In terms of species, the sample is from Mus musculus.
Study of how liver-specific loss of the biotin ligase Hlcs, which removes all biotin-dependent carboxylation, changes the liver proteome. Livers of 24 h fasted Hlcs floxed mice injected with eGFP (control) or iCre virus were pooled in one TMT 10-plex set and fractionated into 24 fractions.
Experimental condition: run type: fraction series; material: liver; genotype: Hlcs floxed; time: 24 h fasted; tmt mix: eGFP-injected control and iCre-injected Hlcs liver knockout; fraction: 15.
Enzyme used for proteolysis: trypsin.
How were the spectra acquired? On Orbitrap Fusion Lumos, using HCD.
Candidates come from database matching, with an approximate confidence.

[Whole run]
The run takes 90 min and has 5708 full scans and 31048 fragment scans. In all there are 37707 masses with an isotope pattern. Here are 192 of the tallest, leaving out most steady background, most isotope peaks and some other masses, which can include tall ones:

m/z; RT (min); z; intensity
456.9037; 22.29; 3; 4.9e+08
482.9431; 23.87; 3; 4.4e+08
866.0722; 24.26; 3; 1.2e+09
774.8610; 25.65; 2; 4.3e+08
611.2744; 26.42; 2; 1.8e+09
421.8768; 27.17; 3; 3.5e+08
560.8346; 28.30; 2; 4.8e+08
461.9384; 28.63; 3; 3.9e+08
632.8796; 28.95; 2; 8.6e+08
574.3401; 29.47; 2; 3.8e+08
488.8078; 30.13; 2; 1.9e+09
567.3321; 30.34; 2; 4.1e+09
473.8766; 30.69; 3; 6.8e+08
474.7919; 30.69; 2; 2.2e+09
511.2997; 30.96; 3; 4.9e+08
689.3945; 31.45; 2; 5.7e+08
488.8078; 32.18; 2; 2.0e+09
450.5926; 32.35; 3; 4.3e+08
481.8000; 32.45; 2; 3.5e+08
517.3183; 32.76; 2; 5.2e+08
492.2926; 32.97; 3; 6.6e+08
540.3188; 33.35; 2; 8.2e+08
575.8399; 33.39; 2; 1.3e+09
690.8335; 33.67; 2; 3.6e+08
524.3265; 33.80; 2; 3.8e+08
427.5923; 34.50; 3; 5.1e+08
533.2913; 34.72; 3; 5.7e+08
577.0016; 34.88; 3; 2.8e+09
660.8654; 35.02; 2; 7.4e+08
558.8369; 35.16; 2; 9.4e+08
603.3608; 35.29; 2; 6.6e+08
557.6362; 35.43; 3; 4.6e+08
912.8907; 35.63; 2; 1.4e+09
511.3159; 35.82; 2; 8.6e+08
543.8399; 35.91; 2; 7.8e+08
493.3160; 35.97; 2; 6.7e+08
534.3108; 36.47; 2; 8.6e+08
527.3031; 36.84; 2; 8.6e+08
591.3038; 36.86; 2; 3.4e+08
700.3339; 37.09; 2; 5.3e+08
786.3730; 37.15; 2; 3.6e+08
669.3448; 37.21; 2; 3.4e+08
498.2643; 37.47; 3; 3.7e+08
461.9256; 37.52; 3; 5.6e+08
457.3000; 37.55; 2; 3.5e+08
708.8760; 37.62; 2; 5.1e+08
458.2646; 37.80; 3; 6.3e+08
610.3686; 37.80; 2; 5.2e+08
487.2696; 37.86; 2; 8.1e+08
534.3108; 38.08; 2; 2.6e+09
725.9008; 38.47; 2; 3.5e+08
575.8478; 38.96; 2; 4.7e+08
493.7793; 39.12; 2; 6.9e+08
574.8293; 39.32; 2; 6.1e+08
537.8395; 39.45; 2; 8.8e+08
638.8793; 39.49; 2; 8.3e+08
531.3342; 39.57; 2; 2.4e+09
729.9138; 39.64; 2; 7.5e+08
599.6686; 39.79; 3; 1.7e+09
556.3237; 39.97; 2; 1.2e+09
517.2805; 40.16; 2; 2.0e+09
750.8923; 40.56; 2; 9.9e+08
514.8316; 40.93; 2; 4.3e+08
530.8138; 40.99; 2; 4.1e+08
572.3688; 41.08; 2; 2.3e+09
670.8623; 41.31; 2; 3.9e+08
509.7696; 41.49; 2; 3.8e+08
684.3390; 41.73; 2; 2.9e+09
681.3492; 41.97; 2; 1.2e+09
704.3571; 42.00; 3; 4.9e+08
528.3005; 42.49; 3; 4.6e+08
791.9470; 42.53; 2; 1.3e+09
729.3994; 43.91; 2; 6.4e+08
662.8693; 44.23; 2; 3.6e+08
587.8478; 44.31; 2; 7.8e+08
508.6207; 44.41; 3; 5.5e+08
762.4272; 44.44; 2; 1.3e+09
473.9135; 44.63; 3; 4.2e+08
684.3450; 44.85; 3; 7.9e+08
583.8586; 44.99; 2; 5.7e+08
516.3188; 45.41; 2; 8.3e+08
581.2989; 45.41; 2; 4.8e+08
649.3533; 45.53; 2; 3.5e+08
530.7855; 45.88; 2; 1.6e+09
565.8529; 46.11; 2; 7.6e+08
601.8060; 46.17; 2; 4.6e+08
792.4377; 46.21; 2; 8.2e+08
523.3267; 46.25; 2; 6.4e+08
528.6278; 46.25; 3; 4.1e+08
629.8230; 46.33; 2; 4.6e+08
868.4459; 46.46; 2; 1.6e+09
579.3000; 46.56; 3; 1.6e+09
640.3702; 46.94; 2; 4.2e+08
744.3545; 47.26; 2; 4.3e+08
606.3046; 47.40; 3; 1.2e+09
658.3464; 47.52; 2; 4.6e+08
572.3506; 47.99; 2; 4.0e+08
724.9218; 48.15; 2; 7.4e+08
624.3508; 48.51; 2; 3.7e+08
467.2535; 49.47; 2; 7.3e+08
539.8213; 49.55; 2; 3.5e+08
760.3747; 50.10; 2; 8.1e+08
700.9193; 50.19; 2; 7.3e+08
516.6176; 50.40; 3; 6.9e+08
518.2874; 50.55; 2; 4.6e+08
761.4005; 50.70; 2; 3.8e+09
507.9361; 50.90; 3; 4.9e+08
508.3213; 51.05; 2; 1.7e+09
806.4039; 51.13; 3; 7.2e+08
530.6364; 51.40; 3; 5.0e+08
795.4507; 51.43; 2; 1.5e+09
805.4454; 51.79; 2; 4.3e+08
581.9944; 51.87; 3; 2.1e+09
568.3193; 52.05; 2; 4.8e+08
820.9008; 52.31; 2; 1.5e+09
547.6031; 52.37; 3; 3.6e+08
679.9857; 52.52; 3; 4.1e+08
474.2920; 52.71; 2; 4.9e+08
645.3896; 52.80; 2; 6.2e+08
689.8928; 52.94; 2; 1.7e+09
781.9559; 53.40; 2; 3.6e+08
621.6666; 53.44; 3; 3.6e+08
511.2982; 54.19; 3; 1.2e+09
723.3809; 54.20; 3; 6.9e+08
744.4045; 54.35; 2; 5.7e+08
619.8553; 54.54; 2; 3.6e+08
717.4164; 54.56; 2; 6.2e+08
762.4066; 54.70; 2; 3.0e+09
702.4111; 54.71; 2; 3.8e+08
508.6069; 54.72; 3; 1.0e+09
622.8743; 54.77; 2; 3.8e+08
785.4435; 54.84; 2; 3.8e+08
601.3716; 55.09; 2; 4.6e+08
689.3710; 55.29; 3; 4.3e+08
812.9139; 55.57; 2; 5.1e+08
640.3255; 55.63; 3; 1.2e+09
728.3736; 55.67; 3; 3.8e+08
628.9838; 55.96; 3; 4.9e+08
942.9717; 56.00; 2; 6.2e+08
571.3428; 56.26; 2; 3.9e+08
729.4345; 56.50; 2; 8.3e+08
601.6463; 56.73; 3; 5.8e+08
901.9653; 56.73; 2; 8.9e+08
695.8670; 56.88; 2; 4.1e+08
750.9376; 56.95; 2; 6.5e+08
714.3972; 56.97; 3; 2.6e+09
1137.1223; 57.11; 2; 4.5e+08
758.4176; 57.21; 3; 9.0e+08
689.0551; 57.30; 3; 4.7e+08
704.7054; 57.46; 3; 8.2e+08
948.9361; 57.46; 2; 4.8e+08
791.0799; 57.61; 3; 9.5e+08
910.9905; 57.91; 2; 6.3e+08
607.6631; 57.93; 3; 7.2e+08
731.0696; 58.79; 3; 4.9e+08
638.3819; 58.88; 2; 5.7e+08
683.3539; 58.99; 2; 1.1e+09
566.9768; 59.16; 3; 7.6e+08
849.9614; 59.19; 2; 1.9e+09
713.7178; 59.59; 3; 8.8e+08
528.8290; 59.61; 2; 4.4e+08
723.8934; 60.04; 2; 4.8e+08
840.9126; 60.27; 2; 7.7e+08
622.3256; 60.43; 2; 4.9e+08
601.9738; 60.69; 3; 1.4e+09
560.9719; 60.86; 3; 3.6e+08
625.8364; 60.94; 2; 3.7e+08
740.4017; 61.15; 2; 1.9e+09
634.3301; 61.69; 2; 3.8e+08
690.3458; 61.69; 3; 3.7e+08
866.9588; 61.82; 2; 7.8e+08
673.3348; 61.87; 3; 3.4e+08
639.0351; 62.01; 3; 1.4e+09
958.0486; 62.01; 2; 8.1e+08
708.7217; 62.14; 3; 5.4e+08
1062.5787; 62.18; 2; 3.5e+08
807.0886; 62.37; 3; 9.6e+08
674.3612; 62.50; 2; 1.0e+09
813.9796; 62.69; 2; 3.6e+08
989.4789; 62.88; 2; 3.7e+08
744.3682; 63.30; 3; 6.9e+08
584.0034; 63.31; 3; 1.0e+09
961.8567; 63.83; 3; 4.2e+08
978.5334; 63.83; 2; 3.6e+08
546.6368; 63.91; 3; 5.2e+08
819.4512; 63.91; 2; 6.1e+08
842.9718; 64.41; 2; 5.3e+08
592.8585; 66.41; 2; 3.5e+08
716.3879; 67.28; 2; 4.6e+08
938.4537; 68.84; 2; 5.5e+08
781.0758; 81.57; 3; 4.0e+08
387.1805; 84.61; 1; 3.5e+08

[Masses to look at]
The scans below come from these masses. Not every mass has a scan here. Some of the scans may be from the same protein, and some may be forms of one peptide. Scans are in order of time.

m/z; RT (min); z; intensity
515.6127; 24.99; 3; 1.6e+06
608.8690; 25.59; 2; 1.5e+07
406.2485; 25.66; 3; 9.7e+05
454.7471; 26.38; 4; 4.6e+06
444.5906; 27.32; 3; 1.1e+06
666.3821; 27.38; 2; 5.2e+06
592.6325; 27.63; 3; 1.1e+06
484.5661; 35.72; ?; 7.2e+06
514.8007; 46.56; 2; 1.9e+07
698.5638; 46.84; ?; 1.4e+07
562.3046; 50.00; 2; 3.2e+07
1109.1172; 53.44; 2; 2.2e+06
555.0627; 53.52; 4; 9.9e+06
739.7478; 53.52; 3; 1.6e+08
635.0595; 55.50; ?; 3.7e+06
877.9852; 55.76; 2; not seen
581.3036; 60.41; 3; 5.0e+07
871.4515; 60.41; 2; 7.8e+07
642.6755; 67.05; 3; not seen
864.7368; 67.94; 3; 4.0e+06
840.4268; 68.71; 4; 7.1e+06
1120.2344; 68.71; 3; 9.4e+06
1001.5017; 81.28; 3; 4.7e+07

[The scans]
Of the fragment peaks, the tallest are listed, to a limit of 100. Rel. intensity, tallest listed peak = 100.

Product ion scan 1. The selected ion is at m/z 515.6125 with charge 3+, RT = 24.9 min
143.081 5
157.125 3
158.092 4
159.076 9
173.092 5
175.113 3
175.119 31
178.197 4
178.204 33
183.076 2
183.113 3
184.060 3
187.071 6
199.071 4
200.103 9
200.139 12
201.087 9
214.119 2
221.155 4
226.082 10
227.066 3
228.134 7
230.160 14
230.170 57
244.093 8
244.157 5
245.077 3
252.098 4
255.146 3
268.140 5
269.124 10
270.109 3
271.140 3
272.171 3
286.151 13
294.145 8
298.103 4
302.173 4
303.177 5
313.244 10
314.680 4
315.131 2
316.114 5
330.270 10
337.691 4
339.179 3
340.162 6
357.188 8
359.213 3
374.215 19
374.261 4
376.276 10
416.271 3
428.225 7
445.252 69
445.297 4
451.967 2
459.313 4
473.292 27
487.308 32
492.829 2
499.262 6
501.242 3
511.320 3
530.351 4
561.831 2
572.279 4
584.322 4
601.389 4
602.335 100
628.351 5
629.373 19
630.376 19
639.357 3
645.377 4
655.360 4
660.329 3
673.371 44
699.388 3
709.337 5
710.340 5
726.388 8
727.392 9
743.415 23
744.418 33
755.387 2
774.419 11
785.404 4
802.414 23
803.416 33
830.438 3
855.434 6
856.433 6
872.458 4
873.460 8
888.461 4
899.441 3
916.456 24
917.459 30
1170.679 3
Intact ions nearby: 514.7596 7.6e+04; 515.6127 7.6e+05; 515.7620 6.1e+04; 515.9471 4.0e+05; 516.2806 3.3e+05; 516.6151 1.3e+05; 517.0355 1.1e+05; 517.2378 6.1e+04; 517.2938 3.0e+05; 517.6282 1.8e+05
Assigned peaks: y1 +R = 175.119, y2 +Q = 303.177, y3 +A = 374.215, y4 +A = 445.252, y6 +LA = 629.373, y7 +N = 743.415, y8 +E = 872.458, b2 +K(tmt)E = 487.308, b2^2 = 244.157, b3 +D = 602.335, b4 +A = 673.371, b5 +E = 802.414, b6 +N = 916.456, y1-17 = 158.092, y2-17 = 286.151, y3-17 = 357.188, y4-17 = 428.225, y5-17 = 499.262, y7-17 = 726.388, y8-17 = 855.434, b3-18 = 584.322, b4-18 = 655.360, a1 = 330.270, a2 = 459.313, a4 = 645.377, a5 = 774.419, a6 = 888.461, int AA = 143.081, int DA-28 = 159.076, int AE-28 = 173.092, int AE-18 = 183.076, int DA = 187.071, int AQ = 200.103, int NL-28 = 200.139, int AE = 201.087, int AAA = 214.119, int EN-18 = 226.082, int ED-18 = 227.066, int NL = 228.134, int EN = 244.093, int ED = 245.077, int AAQ = 271.140, int EDA-18 = 298.103, int AEN = 315.131, int EDA = 316.114, tag ion = 230.170
Proposed peptides:
1. K(tmt)EDAENLAAAQR (high, 98%)

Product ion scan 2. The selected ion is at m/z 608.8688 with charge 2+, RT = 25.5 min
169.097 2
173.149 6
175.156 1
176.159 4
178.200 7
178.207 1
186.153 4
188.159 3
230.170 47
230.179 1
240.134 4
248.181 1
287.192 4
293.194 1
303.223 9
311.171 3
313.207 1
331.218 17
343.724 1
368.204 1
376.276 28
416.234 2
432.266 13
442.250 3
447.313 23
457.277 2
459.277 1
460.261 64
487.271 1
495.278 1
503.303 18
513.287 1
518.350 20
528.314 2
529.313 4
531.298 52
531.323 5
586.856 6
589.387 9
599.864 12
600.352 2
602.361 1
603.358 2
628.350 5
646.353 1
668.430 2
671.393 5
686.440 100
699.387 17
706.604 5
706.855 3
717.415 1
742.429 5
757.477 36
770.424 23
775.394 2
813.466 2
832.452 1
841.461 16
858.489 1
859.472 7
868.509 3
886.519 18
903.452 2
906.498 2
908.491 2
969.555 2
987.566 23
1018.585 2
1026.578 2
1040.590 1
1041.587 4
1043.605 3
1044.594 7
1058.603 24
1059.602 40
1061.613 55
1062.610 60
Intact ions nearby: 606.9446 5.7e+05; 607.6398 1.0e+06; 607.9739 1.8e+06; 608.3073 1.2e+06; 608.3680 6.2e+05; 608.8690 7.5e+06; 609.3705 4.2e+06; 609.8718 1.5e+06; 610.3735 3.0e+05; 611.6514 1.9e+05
Assigned peaks: y1 +K(tmt) = 376.276, y2 +A = 447.313, y3 +A = 518.350, y4 +A = 589.387, y5 +P = 686.440, y5^2 = 343.724, y6 +A = 757.477, y7 +E = 886.519, b1 +(tmt)-T = 331.218, b2 +E = 460.261, b3 +A = 531.298, b4 +P = 628.350, b5 +A = 699.387, b6 +A = 770.424, b7 +A = 841.461, y7-18 = 868.509, b2-18 = 442.250, b3-18 = 513.287, a1 = 303.223, a2 = 432.266, a3 = 503.303, a5 = 671.393, a6 = 742.429, a7 = 813.466, p-18^2 = 599.864, p-17^2 = 600.352, int AP = 169.097, int APA = 240.134, int APAA = 311.171, tag ion = 230.170
Proposed peptides:
1. (tmt)-TEAPAAAK(tmt) (high, 99%)

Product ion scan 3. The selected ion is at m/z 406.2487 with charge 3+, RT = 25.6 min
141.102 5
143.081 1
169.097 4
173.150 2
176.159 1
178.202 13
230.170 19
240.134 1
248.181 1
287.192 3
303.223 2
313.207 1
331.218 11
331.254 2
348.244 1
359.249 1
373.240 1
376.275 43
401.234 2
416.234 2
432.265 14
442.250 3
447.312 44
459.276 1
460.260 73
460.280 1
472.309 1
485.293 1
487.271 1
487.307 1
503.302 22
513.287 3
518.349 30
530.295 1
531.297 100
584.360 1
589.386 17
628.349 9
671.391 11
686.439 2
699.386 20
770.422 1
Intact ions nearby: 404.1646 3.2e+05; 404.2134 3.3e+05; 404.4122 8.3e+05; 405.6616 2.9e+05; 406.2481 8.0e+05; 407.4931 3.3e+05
The same neutral mass as scan 2, in a different charge state and at about the same time. The peaks in common include that scan's b4, b5, b6, y1, y2, y3, y4 and y5.
Assigned peaks: y1 +K(tmt) = 376.275, y2 +A = 447.312, y3 +A = 518.349, y4 +A = 589.386, y5 +P = 686.439, b1 +(tmt)-T = 331.218, b2 +E = 460.260, b3 +A = 531.297, b4 +P = 628.349, b5 +A = 699.386, b6 +A = 770.422, y1-17 = 359.249, b2-18 = 442.250, b3-18 = 513.287, a1 = 303.223, a2 = 432.265, a3 = 503.302, a5 = 671.391, int AP-28 = 141.102, int AA = 143.081, int AP = 169.097, int APA = 240.134, tag ion = 230.170
Proposed peptides:
1. (tmt)-TEAPAAAK(tmt) (high, 99%)

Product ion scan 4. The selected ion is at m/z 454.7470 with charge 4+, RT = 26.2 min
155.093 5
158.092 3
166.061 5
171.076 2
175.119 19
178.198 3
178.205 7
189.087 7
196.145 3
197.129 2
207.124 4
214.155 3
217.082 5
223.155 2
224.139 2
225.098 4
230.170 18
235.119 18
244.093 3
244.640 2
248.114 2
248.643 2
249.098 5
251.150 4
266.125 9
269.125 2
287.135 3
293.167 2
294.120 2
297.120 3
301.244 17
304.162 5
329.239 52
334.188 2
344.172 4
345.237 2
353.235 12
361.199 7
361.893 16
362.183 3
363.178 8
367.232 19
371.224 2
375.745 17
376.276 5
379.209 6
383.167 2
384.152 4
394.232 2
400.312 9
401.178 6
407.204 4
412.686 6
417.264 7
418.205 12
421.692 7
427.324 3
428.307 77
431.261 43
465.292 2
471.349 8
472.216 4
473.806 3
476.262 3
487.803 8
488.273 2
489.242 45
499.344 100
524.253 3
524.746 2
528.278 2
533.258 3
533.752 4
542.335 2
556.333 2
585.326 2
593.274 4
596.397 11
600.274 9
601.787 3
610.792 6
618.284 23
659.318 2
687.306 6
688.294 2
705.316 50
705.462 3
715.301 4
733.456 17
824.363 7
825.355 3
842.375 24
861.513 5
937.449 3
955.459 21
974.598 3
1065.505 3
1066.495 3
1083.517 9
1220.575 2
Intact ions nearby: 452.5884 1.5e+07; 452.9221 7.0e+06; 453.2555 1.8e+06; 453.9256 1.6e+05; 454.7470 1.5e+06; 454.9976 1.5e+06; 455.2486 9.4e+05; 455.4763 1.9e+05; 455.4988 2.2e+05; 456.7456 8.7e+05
Assigned peaks: y1 +R = 175.119, y2 +E = 304.162, y3 +N = 418.205, y4 +A = 489.242, y5 +E = 618.284, y6 +S = 705.316, y7 +H = 842.375, y7^2 = 421.692, y8 +L = 955.459, y9 +Q = 1083.517, y10 +H = 1220.575, y10^2 = 610.792, y11^2 +P = 659.318, b1 +(tmt)-V = 329.239, b2 +V = 428.307, b3 +A = 499.344, b4 +P = 596.397, b5 +H = 733.456, b5^2 = 367.232, b6 +Q = 861.513, b6^2 = 431.261, b7 +L = 974.598, b7^2 = 487.803, b8^2 +H = 556.333, b8^3 = 371.224, y1-17 = 158.092, y2-17 = 287.135, y3-17 = 401.178, y4-17 = 472.216, y5-18 = 600.274, y6-18 = 687.306, y6-17 = 688.294, y7-18 = 824.363, y7-17 = 825.355, y7-18^2 = 412.686, y8-18 = 937.449, y9-18 = 1065.505, y9-17 = 1066.495, y9-18^2 = 533.258, y9-17^2 = 533.752, y10-18^2 = 601.787, a1 = 301.244, a2 = 400.312, a3 = 471.349, a5 = 705.462, int SE-28 = 189.087, int PH-28 = 207.124, int SE = 217.082, int LH-28 = 223.155, int HS = 225.098, int PH = 235.119, int NE = 244.093, int LH = 251.150, int HQ = 266.125, int PHQ = 363.178, int HQL = 379.209, int PHQL = 476.262, tag ion = 230.170
Proposed peptides:
1. (tmt)-VVAPHQLHSEANER (high, 99%)

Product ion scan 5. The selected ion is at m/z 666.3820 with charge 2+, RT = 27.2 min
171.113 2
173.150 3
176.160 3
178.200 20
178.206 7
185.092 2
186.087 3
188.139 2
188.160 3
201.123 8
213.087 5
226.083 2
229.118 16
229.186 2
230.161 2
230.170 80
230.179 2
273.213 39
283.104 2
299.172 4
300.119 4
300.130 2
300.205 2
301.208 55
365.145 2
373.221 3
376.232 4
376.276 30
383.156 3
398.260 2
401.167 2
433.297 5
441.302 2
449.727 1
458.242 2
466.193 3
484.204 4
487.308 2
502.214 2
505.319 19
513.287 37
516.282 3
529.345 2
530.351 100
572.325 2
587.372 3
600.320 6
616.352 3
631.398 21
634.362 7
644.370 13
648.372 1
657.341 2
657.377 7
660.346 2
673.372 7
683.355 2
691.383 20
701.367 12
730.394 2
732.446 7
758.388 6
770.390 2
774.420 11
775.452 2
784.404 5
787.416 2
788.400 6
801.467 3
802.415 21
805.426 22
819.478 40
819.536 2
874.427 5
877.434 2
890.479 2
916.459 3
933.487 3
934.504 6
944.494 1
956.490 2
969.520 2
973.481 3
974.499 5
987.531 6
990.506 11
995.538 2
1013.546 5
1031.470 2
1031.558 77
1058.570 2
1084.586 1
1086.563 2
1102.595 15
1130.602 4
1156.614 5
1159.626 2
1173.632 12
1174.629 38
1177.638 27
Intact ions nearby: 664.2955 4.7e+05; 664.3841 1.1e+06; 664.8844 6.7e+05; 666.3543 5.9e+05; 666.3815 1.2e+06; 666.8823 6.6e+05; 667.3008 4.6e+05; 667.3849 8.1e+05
Assigned peaks: y1 +K(tmt) = 376.276, y2 +G = 433.297, y3 +P = 530.351, y4 +T = 631.398, y5 +T = 732.446, y6 +S = 819.478, y7 +D = 934.504, y8 +P = 1031.558, y8^2 = 516.282, b1 +(tmt)-A = 301.208, b2 +P = 398.260, b3 +D = 513.287, b4 +S = 600.320, b5 +T = 701.367, b6 +T = 802.415, b8 +PG = 956.490, y6-18 = 801.467, y8-18 = 1013.546, b5-18 = 683.355, b6-18 = 784.404, a1 = 273.213, a4 = 572.325, a5 = 673.372, a6 = 774.420, p-18^2 = 657.377, int PD-28 = 185.092, int PD = 213.087, int PDS = 300.119, int PDST = 401.167, int PDSTT = 502.214, tag ion = 230.170
Proposed peptides:
1. (tmt)-APDSTTPGK(tmt) (high, 99%)

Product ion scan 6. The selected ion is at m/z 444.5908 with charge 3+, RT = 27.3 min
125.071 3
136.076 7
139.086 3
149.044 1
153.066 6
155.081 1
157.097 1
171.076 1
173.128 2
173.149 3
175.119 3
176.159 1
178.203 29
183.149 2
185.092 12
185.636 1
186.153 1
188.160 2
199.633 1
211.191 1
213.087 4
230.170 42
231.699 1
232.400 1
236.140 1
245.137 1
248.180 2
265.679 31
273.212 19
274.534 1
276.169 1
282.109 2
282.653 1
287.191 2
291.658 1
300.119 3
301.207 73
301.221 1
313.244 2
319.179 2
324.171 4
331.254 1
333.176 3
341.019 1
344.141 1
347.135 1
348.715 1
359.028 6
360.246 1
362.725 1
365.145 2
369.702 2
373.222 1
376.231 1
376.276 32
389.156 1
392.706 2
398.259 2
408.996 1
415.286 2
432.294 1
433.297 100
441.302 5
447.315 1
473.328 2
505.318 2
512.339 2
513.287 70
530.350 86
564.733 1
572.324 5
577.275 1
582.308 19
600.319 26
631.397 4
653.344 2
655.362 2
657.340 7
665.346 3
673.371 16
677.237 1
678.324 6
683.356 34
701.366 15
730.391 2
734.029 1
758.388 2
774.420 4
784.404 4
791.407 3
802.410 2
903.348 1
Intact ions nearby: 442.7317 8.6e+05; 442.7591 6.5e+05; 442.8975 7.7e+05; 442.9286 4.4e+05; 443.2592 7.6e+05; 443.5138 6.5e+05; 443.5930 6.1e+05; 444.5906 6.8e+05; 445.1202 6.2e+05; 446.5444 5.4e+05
Same neutral mass as scan 5, at another charge and at about the same time. Shared peaks include that scan's b3, b4, b5, b6, y1, y2, y3 and y4.
Assigned peaks: y1 +K(tmt) = 376.276, y2 +G = 433.297, y3 +P = 530.350, y3^2 = 265.679, y4 +T = 631.397, b1 +(tmt)-A = 301.207, b2 +P = 398.259, b3 +D = 513.287, b4 +S = 600.319, b5 +T = 701.366, b6 +T = 802.410, y2-18 = 415.286, y3-18 = 512.339, b4-18 = 582.308, b5-18 = 683.356, b6-18 = 784.404, a1 = 273.212, a4 = 572.324, a5 = 673.371, a6 = 774.420, int PG = 155.081, int PD-28 = 185.092, int PD = 213.087, int PDS-18 = 282.109, int PDS = 300.119, tag ion = 230.170
Proposed peptides:
1. (tmt)-APDSTTPGK(tmt) (high, 99%)

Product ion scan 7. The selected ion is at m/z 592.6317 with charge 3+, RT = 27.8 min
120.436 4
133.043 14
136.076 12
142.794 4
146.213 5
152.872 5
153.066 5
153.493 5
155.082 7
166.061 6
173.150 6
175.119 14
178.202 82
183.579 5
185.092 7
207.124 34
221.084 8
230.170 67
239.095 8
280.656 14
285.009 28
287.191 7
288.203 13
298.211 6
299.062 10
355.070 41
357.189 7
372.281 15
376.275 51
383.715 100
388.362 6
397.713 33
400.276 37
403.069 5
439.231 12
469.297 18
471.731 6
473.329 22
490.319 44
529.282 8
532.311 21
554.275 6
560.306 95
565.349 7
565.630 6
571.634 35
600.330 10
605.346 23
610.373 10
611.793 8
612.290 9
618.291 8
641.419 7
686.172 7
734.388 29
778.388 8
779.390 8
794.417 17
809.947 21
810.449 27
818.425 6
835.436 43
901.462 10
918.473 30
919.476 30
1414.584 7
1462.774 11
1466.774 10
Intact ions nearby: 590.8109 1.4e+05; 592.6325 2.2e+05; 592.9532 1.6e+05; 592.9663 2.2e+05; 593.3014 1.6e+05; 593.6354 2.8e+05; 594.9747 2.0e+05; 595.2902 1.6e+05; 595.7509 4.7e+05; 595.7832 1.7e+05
Assigned peaks: y1 +K(tmt) = 376.275, y2 +N = 490.319, y3 +D = 605.346, y4 +E = 734.388, y5 +T = 835.436, b1 +(tmt)-G = 287.191, b2 +L = 400.276, b3 +C(cam) = 560.306, b5 +PH = 794.417, b5^2 = 397.713, y6-64 = 918.473, a2 = 372.281, a3 = 532.311, imm(C(cam)) = 133.043, tag ion = 230.170, y6-64 M+1 = 919.476
Proposed peptides:
1. (tmt)-GLC(cam)PHM(ox)TEDNK(tmt) (high, 99%)

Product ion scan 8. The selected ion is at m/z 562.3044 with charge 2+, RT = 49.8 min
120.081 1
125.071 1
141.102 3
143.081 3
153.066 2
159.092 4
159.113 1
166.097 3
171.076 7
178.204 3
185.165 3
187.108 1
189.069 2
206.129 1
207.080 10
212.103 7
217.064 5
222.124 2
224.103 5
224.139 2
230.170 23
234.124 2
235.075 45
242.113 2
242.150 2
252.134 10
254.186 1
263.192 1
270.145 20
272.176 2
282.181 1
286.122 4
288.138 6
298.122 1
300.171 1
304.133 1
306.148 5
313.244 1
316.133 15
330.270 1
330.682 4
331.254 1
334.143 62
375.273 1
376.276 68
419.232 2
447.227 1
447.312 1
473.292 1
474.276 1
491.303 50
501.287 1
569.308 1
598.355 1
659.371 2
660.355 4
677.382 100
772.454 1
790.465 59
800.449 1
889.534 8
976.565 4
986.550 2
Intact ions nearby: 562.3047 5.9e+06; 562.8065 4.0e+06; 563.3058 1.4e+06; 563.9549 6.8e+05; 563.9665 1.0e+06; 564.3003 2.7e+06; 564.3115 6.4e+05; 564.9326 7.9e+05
Assigned peaks: y1 +K(tmt) = 376.276, y2 +D = 491.303, y3 +W = 677.382, y4 +I = 790.465, y5 +V = 889.534, y6 +S = 976.565, b2 +M(ox)S = 235.075, b3 +V = 334.143, b4 +I = 447.227, y2-18 = 473.292, y2-17 = 474.276, y3-18 = 659.371, y3-17 = 660.355, y4-18 = 772.454, b2-64 = 171.076, b2-18 = 217.064, b3-64 = 270.145, b3-18 = 316.133, b5-64 = 569.308, a2 = 207.080, a3 = 306.148, a4 = 419.232, int SV-28 = 159.113, int SV = 187.108, int IW-28 = 272.176, int IW = 300.171, imm(W) = 159.092, tag ion = 230.170
Proposed peptides:
1. M(ox)SVIWDK(tmt) (high, 99%)

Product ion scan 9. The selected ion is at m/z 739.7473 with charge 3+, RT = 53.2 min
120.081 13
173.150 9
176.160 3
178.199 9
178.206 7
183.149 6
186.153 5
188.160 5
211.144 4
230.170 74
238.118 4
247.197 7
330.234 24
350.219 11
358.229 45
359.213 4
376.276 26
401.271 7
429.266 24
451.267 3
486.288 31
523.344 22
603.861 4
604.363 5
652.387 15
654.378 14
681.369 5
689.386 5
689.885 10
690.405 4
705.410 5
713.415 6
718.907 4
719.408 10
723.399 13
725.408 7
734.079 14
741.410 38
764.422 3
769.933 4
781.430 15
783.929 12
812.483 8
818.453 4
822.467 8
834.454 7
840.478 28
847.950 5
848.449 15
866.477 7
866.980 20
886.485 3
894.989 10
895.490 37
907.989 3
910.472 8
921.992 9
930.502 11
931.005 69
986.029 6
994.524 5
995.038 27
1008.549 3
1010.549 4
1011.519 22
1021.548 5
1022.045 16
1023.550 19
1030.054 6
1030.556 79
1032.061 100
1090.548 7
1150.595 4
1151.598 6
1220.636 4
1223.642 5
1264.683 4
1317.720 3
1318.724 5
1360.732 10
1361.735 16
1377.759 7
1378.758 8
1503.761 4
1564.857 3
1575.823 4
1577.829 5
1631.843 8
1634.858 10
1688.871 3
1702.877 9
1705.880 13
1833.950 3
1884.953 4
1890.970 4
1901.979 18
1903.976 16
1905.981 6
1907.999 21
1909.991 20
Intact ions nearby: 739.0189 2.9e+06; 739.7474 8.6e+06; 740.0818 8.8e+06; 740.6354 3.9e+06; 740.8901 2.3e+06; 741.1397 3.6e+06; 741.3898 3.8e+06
Assigned peaks: y1 +K(tmt) = 376.276, y2 +F = 523.344, y3 +E = 652.387, y4 +E = 781.430, y5 +E = 910.472, y6 +T = 1011.519, y9 +PLR = 1377.759, y9^2 = 689.386, y13^2 = 866.477, y14^2 +G = 894.989, y15^2 +A = 930.502, b1 +(tmt)-Q = 358.229, b2 +A = 429.266, b3 +G = 486.288, b5 +PA = 654.378, b6 +S = 741.410, b7 +V = 840.478, b10^2 +PLR = 603.861, b12^2 +TE = 718.907, b14^2 +EE = 847.950, y7-17 = 1150.595, y9-17 = 1360.732, y15-17^2 = 921.992, b6-18 = 723.399, b7-18 = 822.467, a1 = 330.234, a2 = 401.271, a6 = 713.415, a7 = 812.483, p-17^3 = 734.079, imm(F) = 120.081, tag ion = 230.170, b10^2 M+1 = 604.363, y9-17 M+1 = 1361.735, y9 M+1 = 1378.758
Proposed peptides:
1. (tmt)-QAGPASVPLRTEEEFK(tmt) (high, 99%)

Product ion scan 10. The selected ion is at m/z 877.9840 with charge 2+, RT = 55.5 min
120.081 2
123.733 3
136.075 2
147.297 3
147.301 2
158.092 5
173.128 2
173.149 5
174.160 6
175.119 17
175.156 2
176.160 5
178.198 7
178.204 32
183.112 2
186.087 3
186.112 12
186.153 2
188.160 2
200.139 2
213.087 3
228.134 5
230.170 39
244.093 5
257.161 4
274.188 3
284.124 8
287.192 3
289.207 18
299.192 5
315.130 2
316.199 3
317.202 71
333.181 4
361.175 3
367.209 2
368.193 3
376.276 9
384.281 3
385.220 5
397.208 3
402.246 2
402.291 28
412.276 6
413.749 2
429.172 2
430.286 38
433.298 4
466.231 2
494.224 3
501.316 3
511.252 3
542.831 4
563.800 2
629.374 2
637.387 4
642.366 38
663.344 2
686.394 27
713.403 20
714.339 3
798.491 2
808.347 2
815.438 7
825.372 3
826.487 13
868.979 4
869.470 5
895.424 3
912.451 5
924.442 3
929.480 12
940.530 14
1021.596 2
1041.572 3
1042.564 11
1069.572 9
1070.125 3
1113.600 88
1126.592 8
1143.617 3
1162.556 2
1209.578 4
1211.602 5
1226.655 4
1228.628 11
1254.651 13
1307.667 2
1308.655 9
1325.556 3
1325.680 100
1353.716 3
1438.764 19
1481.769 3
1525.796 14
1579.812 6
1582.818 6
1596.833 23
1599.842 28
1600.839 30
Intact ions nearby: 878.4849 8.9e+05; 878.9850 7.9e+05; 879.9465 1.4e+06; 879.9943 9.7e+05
Assigned peaks: y1 +R = 175.119, y2 +V = 274.188, y3 +Q = 402.246, y4 +V = 501.316, y5 +Q = 629.374, y6 +G = 686.394, y7 +E = 815.438, y8 +N = 929.480, y9 +L = 1042.564, y10 +A = 1113.600, y11 +D = 1228.628, y12 +P = 1325.680, y12^2 = 663.344, y13 +L = 1438.764, b1 +(tmt)-S = 317.202, b2 +L = 430.286, b4 +PD = 642.366, b5 +A = 713.403, b6 +L = 826.487, b7 +N = 940.530, b8 +E = 1069.572, b9 +G = 1126.592, b10 +Q = 1254.651, b11 +V = 1353.716, b12 +Q = 1481.769, y1-17 = 158.092, y2-17 = 257.161, y3-17 = 385.220, y8-17 = 912.451, y11-17 = 1211.602, y12-18 = 1307.667, y12-17 = 1308.655, b2-18 = 412.276, a1 = 289.207, a2 = 402.291, a6 = 798.491, a8 = 1041.572, a10 = 1226.655, p-18^2 = 868.979, p-17^2 = 869.470, int GQ = 186.087, int LN-28 = 200.139, int PD = 213.087, int LN = 228.134, int NE = 244.093, int PDA = 284.124, int EGQ = 315.130, int LPDA = 397.208, int NEGQ = 429.172, int PDALN = 511.252, tag ion = 230.170
Proposed peptides:
1. (tmt)-SLPDALNEGQVQVR (high, 99%)

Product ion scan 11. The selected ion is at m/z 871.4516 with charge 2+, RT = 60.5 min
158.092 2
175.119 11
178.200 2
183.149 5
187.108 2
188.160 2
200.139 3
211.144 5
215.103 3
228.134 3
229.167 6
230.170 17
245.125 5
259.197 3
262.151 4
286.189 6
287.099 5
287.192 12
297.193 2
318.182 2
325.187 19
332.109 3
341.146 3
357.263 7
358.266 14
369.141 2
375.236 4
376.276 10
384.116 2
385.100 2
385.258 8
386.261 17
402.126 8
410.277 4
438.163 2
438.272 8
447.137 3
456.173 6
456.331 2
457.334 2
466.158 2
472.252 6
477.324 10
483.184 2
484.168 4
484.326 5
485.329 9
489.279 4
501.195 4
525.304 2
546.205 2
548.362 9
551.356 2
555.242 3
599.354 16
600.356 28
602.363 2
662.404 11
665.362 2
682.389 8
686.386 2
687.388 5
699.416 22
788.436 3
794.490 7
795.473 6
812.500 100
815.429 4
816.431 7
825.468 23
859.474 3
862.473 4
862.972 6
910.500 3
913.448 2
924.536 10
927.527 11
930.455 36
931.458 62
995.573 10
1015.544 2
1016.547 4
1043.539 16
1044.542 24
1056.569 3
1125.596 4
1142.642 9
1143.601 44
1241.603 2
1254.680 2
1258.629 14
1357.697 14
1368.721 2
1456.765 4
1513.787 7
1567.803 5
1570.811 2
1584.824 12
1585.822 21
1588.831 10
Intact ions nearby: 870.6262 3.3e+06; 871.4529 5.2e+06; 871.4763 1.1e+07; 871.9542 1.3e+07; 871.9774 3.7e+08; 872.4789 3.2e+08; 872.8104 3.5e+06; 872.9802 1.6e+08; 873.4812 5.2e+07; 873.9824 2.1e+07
Assigned peaks: y1 +K(tmt) = 376.276, y2 +T = 477.324, y3 +A = 548.362, y4 +N = 662.404, y5 +Y = 825.468, y6 +V = 924.536, y7 +A = 995.573, y8 +F = 1142.642, b2 +VD = 215.103, b5 +GND = 501.195, y1-18 = 358.266, b4-17 = 369.141, b5-18 = 483.184, b5-17 = 484.168, a2 = 187.108, tag ion = 230.170
Proposed peptides:
1. VDGNDVFAVYNATK(tmt) (fairly high, 90%)

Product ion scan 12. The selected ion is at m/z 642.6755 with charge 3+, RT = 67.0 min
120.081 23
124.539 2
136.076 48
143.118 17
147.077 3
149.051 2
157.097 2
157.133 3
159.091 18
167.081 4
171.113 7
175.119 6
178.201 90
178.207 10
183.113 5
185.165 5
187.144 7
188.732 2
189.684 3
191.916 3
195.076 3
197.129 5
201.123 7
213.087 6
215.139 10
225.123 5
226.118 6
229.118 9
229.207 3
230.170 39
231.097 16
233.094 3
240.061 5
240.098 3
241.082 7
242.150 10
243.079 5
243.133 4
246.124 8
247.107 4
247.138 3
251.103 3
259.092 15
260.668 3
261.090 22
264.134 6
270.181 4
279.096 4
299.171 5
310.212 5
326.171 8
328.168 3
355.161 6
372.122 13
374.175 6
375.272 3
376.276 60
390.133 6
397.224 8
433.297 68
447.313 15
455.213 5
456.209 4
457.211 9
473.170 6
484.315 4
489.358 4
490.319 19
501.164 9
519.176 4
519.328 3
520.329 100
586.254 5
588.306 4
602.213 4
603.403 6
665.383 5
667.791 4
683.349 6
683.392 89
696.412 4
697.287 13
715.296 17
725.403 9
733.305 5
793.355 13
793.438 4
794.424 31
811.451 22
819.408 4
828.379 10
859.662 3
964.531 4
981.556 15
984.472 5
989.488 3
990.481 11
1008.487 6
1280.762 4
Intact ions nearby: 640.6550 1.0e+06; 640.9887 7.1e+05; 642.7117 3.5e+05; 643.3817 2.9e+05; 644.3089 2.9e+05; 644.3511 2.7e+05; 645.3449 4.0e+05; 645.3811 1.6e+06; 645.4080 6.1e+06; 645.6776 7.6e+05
Assigned peaks: y1 +K(tmt) = 376.276, y2 +G = 433.297, y3 +S = 520.329, y3^2 = 260.668, y4 +Y = 683.392, y5 +Q = 811.451, y7 +GL = 981.556, b2 +EE = 259.092, b3 +M = 390.133, b4 +E = 519.176, b6 +LT = 733.305, y4-18 = 665.383, y5-18 = 793.438, y5-17 = 794.424, y5-18^2 = 397.224, y7-17 = 964.531, b2-18 = 241.082, b3-18 = 372.122, b4-18 = 501.164, b6-18 = 715.296, b7-18 = 828.379, b9-18 = 984.472, a2 = 231.097, int GL-28 = 143.118, int VG = 157.097, int GL = 171.113, int LT-28 = 187.144, int LT-18 = 197.129, int LT = 215.139, int EL-18 = 225.123, int EM-28 = 233.094, int LQ = 242.150, int EM-18 = 243.079, int EL = 243.133, int YS = 251.103, int EM = 261.090, int LVG = 270.181, int GLQ = 299.171, int MEL = 374.175, imm(Y) = 136.076, tag ion = 230.170
Proposed peptides:
1. EEMELTLVGLQYSGK(tmt) (high, 99%)

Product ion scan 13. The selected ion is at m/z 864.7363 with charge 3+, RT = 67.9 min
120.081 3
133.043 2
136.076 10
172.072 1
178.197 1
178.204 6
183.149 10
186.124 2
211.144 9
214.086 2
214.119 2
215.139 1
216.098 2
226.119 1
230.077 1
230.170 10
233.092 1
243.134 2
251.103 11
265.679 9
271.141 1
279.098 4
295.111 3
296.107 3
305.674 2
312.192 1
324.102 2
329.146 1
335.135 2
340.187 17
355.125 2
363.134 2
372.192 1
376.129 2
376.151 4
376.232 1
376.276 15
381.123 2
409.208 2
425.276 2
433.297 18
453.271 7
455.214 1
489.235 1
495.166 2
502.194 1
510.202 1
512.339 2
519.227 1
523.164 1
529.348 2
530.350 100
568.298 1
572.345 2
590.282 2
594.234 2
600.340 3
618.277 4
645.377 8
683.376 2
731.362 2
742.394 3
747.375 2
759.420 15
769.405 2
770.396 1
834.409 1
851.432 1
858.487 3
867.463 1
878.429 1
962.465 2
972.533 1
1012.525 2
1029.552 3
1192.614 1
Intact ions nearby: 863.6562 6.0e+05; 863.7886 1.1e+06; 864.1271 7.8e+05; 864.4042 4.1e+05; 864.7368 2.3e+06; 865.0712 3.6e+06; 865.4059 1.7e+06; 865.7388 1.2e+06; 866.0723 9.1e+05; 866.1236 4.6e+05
Assigned peaks: y1 +K(tmt) = 376.276, y2 +G = 433.297, y3 +P = 530.350, y3^2 = 265.679, y4 +D = 645.377, y5 +N = 759.420, y6 +V = 858.487, y7 +N = 972.533, y8 +G = 1029.552, y9 +Y = 1192.614, b2 +DY = 279.098, b3 +P = 376.151, b4 +L = 489.235, b5 +E = 618.277, b6 +L = 731.362, b7 +F = 878.429, y3-18 = 512.339, y5-17 = 742.394, y8-17 = 1012.525, a2 = 251.103, a5 = 590.282, int GN = 172.072, int PL-28 = 183.149, int NV-28 = 186.124, int PL = 211.144, int NV = 214.119, int LE-28 = 215.139, int SQ = 216.098, int ND = 230.077, int LE = 243.134, int GNV = 271.141, int FM(ox) = 295.111, int C(cam)Y-28 = 296.107, int C(cam)Y = 324.102, int VND = 329.146, int YGN = 335.135, int PLE = 340.187, int M(ox)SQ = 363.134, int SQC(cam) = 376.129, int C(cam)YG = 381.123, int PLEL = 453.271, int C(cam)YGN = 495.166, int FM(ox)SQ = 510.202, int M(ox)SQC(cam) = 523.164, int PLELF = 600.340, int PLELFM(ox) = 747.375, imm(F) = 120.081, imm(C(cam)) = 133.043, imm(Y) = 136.076, tag ion = 230.170
Proposed peptides:
1. DYPLELFM(ox)SQC(cam)YGNVNDPGK(tmt) (high, 99%)

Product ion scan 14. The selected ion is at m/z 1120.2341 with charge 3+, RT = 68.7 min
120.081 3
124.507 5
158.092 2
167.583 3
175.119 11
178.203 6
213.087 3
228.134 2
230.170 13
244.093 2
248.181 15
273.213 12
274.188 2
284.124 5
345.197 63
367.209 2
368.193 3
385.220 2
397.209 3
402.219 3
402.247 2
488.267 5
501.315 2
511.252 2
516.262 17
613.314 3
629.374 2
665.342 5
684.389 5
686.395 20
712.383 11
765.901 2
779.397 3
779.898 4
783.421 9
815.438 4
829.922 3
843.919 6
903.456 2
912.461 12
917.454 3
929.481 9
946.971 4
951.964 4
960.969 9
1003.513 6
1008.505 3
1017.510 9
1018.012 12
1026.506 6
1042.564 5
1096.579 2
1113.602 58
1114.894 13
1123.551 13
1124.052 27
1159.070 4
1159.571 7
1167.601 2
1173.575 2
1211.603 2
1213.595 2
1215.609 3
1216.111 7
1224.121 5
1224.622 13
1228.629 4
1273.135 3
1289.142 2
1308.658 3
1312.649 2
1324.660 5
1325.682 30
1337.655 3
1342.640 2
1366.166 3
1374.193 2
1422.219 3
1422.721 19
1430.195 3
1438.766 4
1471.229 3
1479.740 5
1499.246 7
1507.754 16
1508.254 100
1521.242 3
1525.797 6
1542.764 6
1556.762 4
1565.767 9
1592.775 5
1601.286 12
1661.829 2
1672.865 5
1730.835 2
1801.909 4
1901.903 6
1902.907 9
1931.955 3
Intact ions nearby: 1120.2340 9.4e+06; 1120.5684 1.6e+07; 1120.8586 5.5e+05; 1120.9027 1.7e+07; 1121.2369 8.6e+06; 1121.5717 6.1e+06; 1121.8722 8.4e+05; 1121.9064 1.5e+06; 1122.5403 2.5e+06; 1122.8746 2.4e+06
Compared with scan 10, the neutral mass is about 1603.73 Da heavier. The peaks in common include scan 10's y6, y7, y8, y9, y10, y11, y12 and y13.
Assigned peaks: y1 +R = 175.119, y2 +V = 274.188, y3 +Q = 402.247, y4 +V = 501.315, y5 +Q = 629.374, y6 +G = 686.395, y7 +E = 815.438, y8 +N = 929.481, y9 +L = 1042.564, y10 +A = 1113.602, y11 +D = 1228.629, y12 +P = 1325.682, y13 +L = 1438.766, y14 +S = 1525.797, y15 +F = 1672.865, y16 +E = 1801.909, y21^2 = 1224.121, y25^2 = 1422.219, y27^2 +GN = 1507.754, b1 +(tmt)-N(deam) = 345.197, b2 +G = 402.219, b3 +N = 516.262, b4 +P = 613.314, b5 +V = 712.383, b6 +A = 783.421, b7 +E = 912.461, b8 +N = 1026.506, b9 +F = 1173.575, b10^2 +R = 665.342, b12^2 +VE = 779.397, b13^2 +E = 843.919, b14^2 +F = 917.454, b15^2 +S = 960.969, b16^2 +L = 1017.510, b18^2 +PD = 1123.551, b19^2 +A = 1159.070, b20^2 +L = 1215.609, y1-17 = 158.092, y3-17 = 385.220, y10-17 = 1096.579, y11-17 = 1211.603, y12-17 = 1308.658, y27-17^2 = 1499.246, b8-18 = 1008.505, b10-17 = 1312.649, b15-18 = 1902.907, b15-18^2 = 951.964, a3 = 488.267, a5 = 684.389, int PD = 213.087, int LN = 228.134, int EN = 244.093, int PDA = 284.124, int GNPV = 368.193, int PVAE = 397.209, int PVAEN = 511.252, imm(F) = 120.081, tag ion = 230.170, b12^2 M+1 = 779.898, b16^2 M+1 = 1018.012, b18^2 M+1 = 1124.052, b19^2 M+1 = 1159.571, b20^2 M+1 = 1216.111, y21^2 M+1 = 1224.622
Proposed peptides:
1. (tmt)-N(deam)GNPVAENFRVEEFSLPDALNEGQVQVR (high, 99%)

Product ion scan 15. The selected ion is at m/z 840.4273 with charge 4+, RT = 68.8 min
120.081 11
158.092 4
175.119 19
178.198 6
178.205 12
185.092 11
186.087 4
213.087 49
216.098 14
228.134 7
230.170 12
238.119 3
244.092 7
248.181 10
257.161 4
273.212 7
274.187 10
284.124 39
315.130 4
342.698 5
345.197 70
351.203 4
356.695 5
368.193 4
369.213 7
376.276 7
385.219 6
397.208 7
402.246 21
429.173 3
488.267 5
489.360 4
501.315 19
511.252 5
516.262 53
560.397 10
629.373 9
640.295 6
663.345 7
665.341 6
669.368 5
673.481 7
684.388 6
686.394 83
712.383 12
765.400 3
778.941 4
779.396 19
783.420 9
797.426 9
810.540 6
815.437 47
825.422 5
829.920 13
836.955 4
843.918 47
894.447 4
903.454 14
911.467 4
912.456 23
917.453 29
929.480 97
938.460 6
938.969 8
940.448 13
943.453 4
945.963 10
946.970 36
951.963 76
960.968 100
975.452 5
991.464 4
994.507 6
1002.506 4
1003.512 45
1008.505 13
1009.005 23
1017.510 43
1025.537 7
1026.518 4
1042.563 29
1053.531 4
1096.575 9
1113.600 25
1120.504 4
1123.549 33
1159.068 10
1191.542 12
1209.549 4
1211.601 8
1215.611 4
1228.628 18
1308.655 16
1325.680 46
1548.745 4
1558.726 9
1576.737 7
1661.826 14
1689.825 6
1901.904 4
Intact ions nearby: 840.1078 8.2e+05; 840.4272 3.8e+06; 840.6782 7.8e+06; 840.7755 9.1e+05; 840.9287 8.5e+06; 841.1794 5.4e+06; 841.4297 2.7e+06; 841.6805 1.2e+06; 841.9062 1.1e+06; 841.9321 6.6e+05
The same neutral mass as scan 14, at another charge and at about the same time. The peaks in common include scan 14's y5, y6, y7, y8, y9, y10, y11 and y12.
Assigned peaks: y1 +R = 175.119, y2 +V = 274.187, y3 +Q = 402.246, y4 +V = 501.315, y5 +Q = 629.373, y6 +G = 686.394, y7 +E = 815.437, y8 +N = 929.480, y9 +L = 1042.563, y10 +A = 1113.600, y11 +D = 1228.628, y12 +P = 1325.680, y12^2 = 663.345, b1 +(tmt)-N(deam) = 345.197, b3 +GN = 516.262, b5 +PV = 712.383, b6 +A = 783.420, b7 +E = 912.456, b10^2 +NFR = 665.341, b12^2 +VE = 779.396, b13^2 +E = 843.918, b14^2 +F = 917.453, b15^2 +S = 960.968, b16^2 +L = 1017.510, b18^2 +PD = 1123.549, b19^2 +A = 1159.068, b20^2 +L = 1215.611, y1-17 = 158.092, y2-17 = 257.161, y3-17 = 385.219, y6-17 = 669.368, y7-18 = 797.426, y8-18 = 911.467, y9-17 = 1025.537, y10-17 = 1096.575, y11-17 = 1211.601, y12-17 = 1308.655, b7-18 = 894.447, b15-18^2 = 951.963, b16-17^2 = 1009.005, a3 = 488.267, a5 = 684.388, int PD-28 = 185.092, int GQ = 186.087, int PD = 213.087, int EN-28 = 216.098, int LN = 228.134, int EN = 244.092, int PDA = 284.124, int AEN = 315.130, int GNPV = 368.193, int PVAE = 397.208, int NEGQ = 429.173, int PVAEN = 511.252, int PDALNE = 640.295, imm(F) = 120.081, tag ion = 230.170
Proposed peptides:
1. (tmt)-N(deam)GNPVAENFRVEEFSLPDALNEGQVQVR (high, 98%)

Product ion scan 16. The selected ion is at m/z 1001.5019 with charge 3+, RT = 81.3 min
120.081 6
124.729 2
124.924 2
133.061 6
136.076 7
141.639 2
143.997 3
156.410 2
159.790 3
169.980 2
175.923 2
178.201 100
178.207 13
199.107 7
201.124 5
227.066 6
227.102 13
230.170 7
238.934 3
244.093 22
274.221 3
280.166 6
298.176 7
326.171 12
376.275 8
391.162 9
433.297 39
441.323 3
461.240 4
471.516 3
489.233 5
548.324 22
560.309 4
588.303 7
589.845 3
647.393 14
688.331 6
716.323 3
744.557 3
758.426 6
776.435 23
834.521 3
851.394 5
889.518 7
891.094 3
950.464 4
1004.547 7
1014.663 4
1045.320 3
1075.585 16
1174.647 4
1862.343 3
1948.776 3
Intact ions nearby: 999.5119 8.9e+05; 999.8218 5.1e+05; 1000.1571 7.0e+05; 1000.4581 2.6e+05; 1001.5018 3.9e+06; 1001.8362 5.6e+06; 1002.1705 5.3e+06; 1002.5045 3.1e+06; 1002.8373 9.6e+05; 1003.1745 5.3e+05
Assigned peaks: y1 +K(tmt) = 376.275, y2 +G = 433.297, y3 +D = 548.324, y4 +V = 647.393, y5 +E = 776.435, y6 +I = 889.518, y7 +D = 1004.547, y8 +A = 1075.585, y9 +V = 1174.647, b2 +DQ = 244.093, b3 +F = 391.162, b6 +PEV = 716.323, y5-18 = 758.426, b2-17 = 227.066, a6 = 688.331, int PT = 199.107, int TV = 201.124, int PE = 227.102, int VPT-18 = 280.166, int VPT = 298.176, int PEV = 326.171, int YVPT = 461.240, int PEVY = 489.233, int PEVYV = 588.303, imm(F) = 120.081, imm(Y) = 136.076, tag ion = 230.170
Proposed peptides:
1. DQFPEVYVPTVFENYVADIEVDGK(tmt) (high, 99%)

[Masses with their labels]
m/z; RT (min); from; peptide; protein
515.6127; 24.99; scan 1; K(tmt)EDAENLAAAQR; Arfgef1
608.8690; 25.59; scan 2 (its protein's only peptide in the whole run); (tmt)-TEAPAAAK(tmt); Vapb (rests on one peptide)
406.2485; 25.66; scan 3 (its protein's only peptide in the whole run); (tmt)-TEAPAAAK(tmt); Vapb (rests on one peptide)
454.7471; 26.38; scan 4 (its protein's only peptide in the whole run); (tmt)-VVAPHQLHSEANER; Timm29 (rests on one peptide)
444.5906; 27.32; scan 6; (tmt)-APDSTTPGK(tmt); Arfgef1
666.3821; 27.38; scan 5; (tmt)-APDSTTPGK(tmt); Arfgef1
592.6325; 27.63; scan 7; (tmt)-GLC(cam)PHM(ox)TEDNK(tmt); Pdia3
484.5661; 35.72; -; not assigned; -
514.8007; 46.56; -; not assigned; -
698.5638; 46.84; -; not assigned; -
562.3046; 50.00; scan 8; M(ox)SVIWDK(tmt); Dpysl2 (or a close relative)
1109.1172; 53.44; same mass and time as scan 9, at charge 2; (tmt)-QAGPASVPLRTEEEFK(tmt); Pdia3
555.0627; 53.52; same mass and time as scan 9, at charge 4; (tmt)-QAGPASVPLRTEEEFK(tmt); Pdia3
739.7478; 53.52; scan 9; (tmt)-QAGPASVPLRTEEEFK(tmt); Pdia3
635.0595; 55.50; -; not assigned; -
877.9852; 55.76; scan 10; (tmt)-SLPDALNEGQVQVR; Ptgr2
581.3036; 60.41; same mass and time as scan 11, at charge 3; VDGNDVFAVYNATK(tmt); Bckdha
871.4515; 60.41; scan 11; VDGNDVFAVYNATK(tmt); Bckdha
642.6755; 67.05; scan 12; EEMELTLVGLQYSGK(tmt); Arl8b (or a close relative)
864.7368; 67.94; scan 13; DYPLELFM(ox)SQC(cam)YGNVNDPGK(tmt); Bckdha
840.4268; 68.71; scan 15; (tmt)-N(deam)GNPVAENFRVEEFSLPDALNEGQVQVR; Ptgr2
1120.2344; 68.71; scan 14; (tmt)-N(deam)GNPVAENFRVEEFSLPDALNEGQVQVR; Ptgr2
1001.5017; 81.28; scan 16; DQFPEVYVPTVFENYVADIEVDGK(tmt); Rhoa

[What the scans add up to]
- Scans 1, 5 and 6: 2 peptides of Brefeldin A-inhibited guanine nucleotide-exchange protein 1 (Arfgef1, G3X9K3). These scans cover residues 116-124 and 1640-1651 of its 1846 residues.
- Scans 7 and 9: 2 peptides of Protein disulfide-isomerase A3 (Pdia3, P27773). These scans cover residues 131-146 and 242-252 of its 505 residues.
- Scans 10, 14 and 15: 2 peptides of Prostaglandin reductase 2 (Ptgr2, Q8VDQ1). These scans cover residues 15-42 of its 351 residues.
- Scans 11 and 13: 2 peptides of 2-oxoisovalerate dehydrogenase subunit alpha, mitochondrial (Bckdha, P50136). These scans cover residues 165-184 and 295-308 of its 442 residues.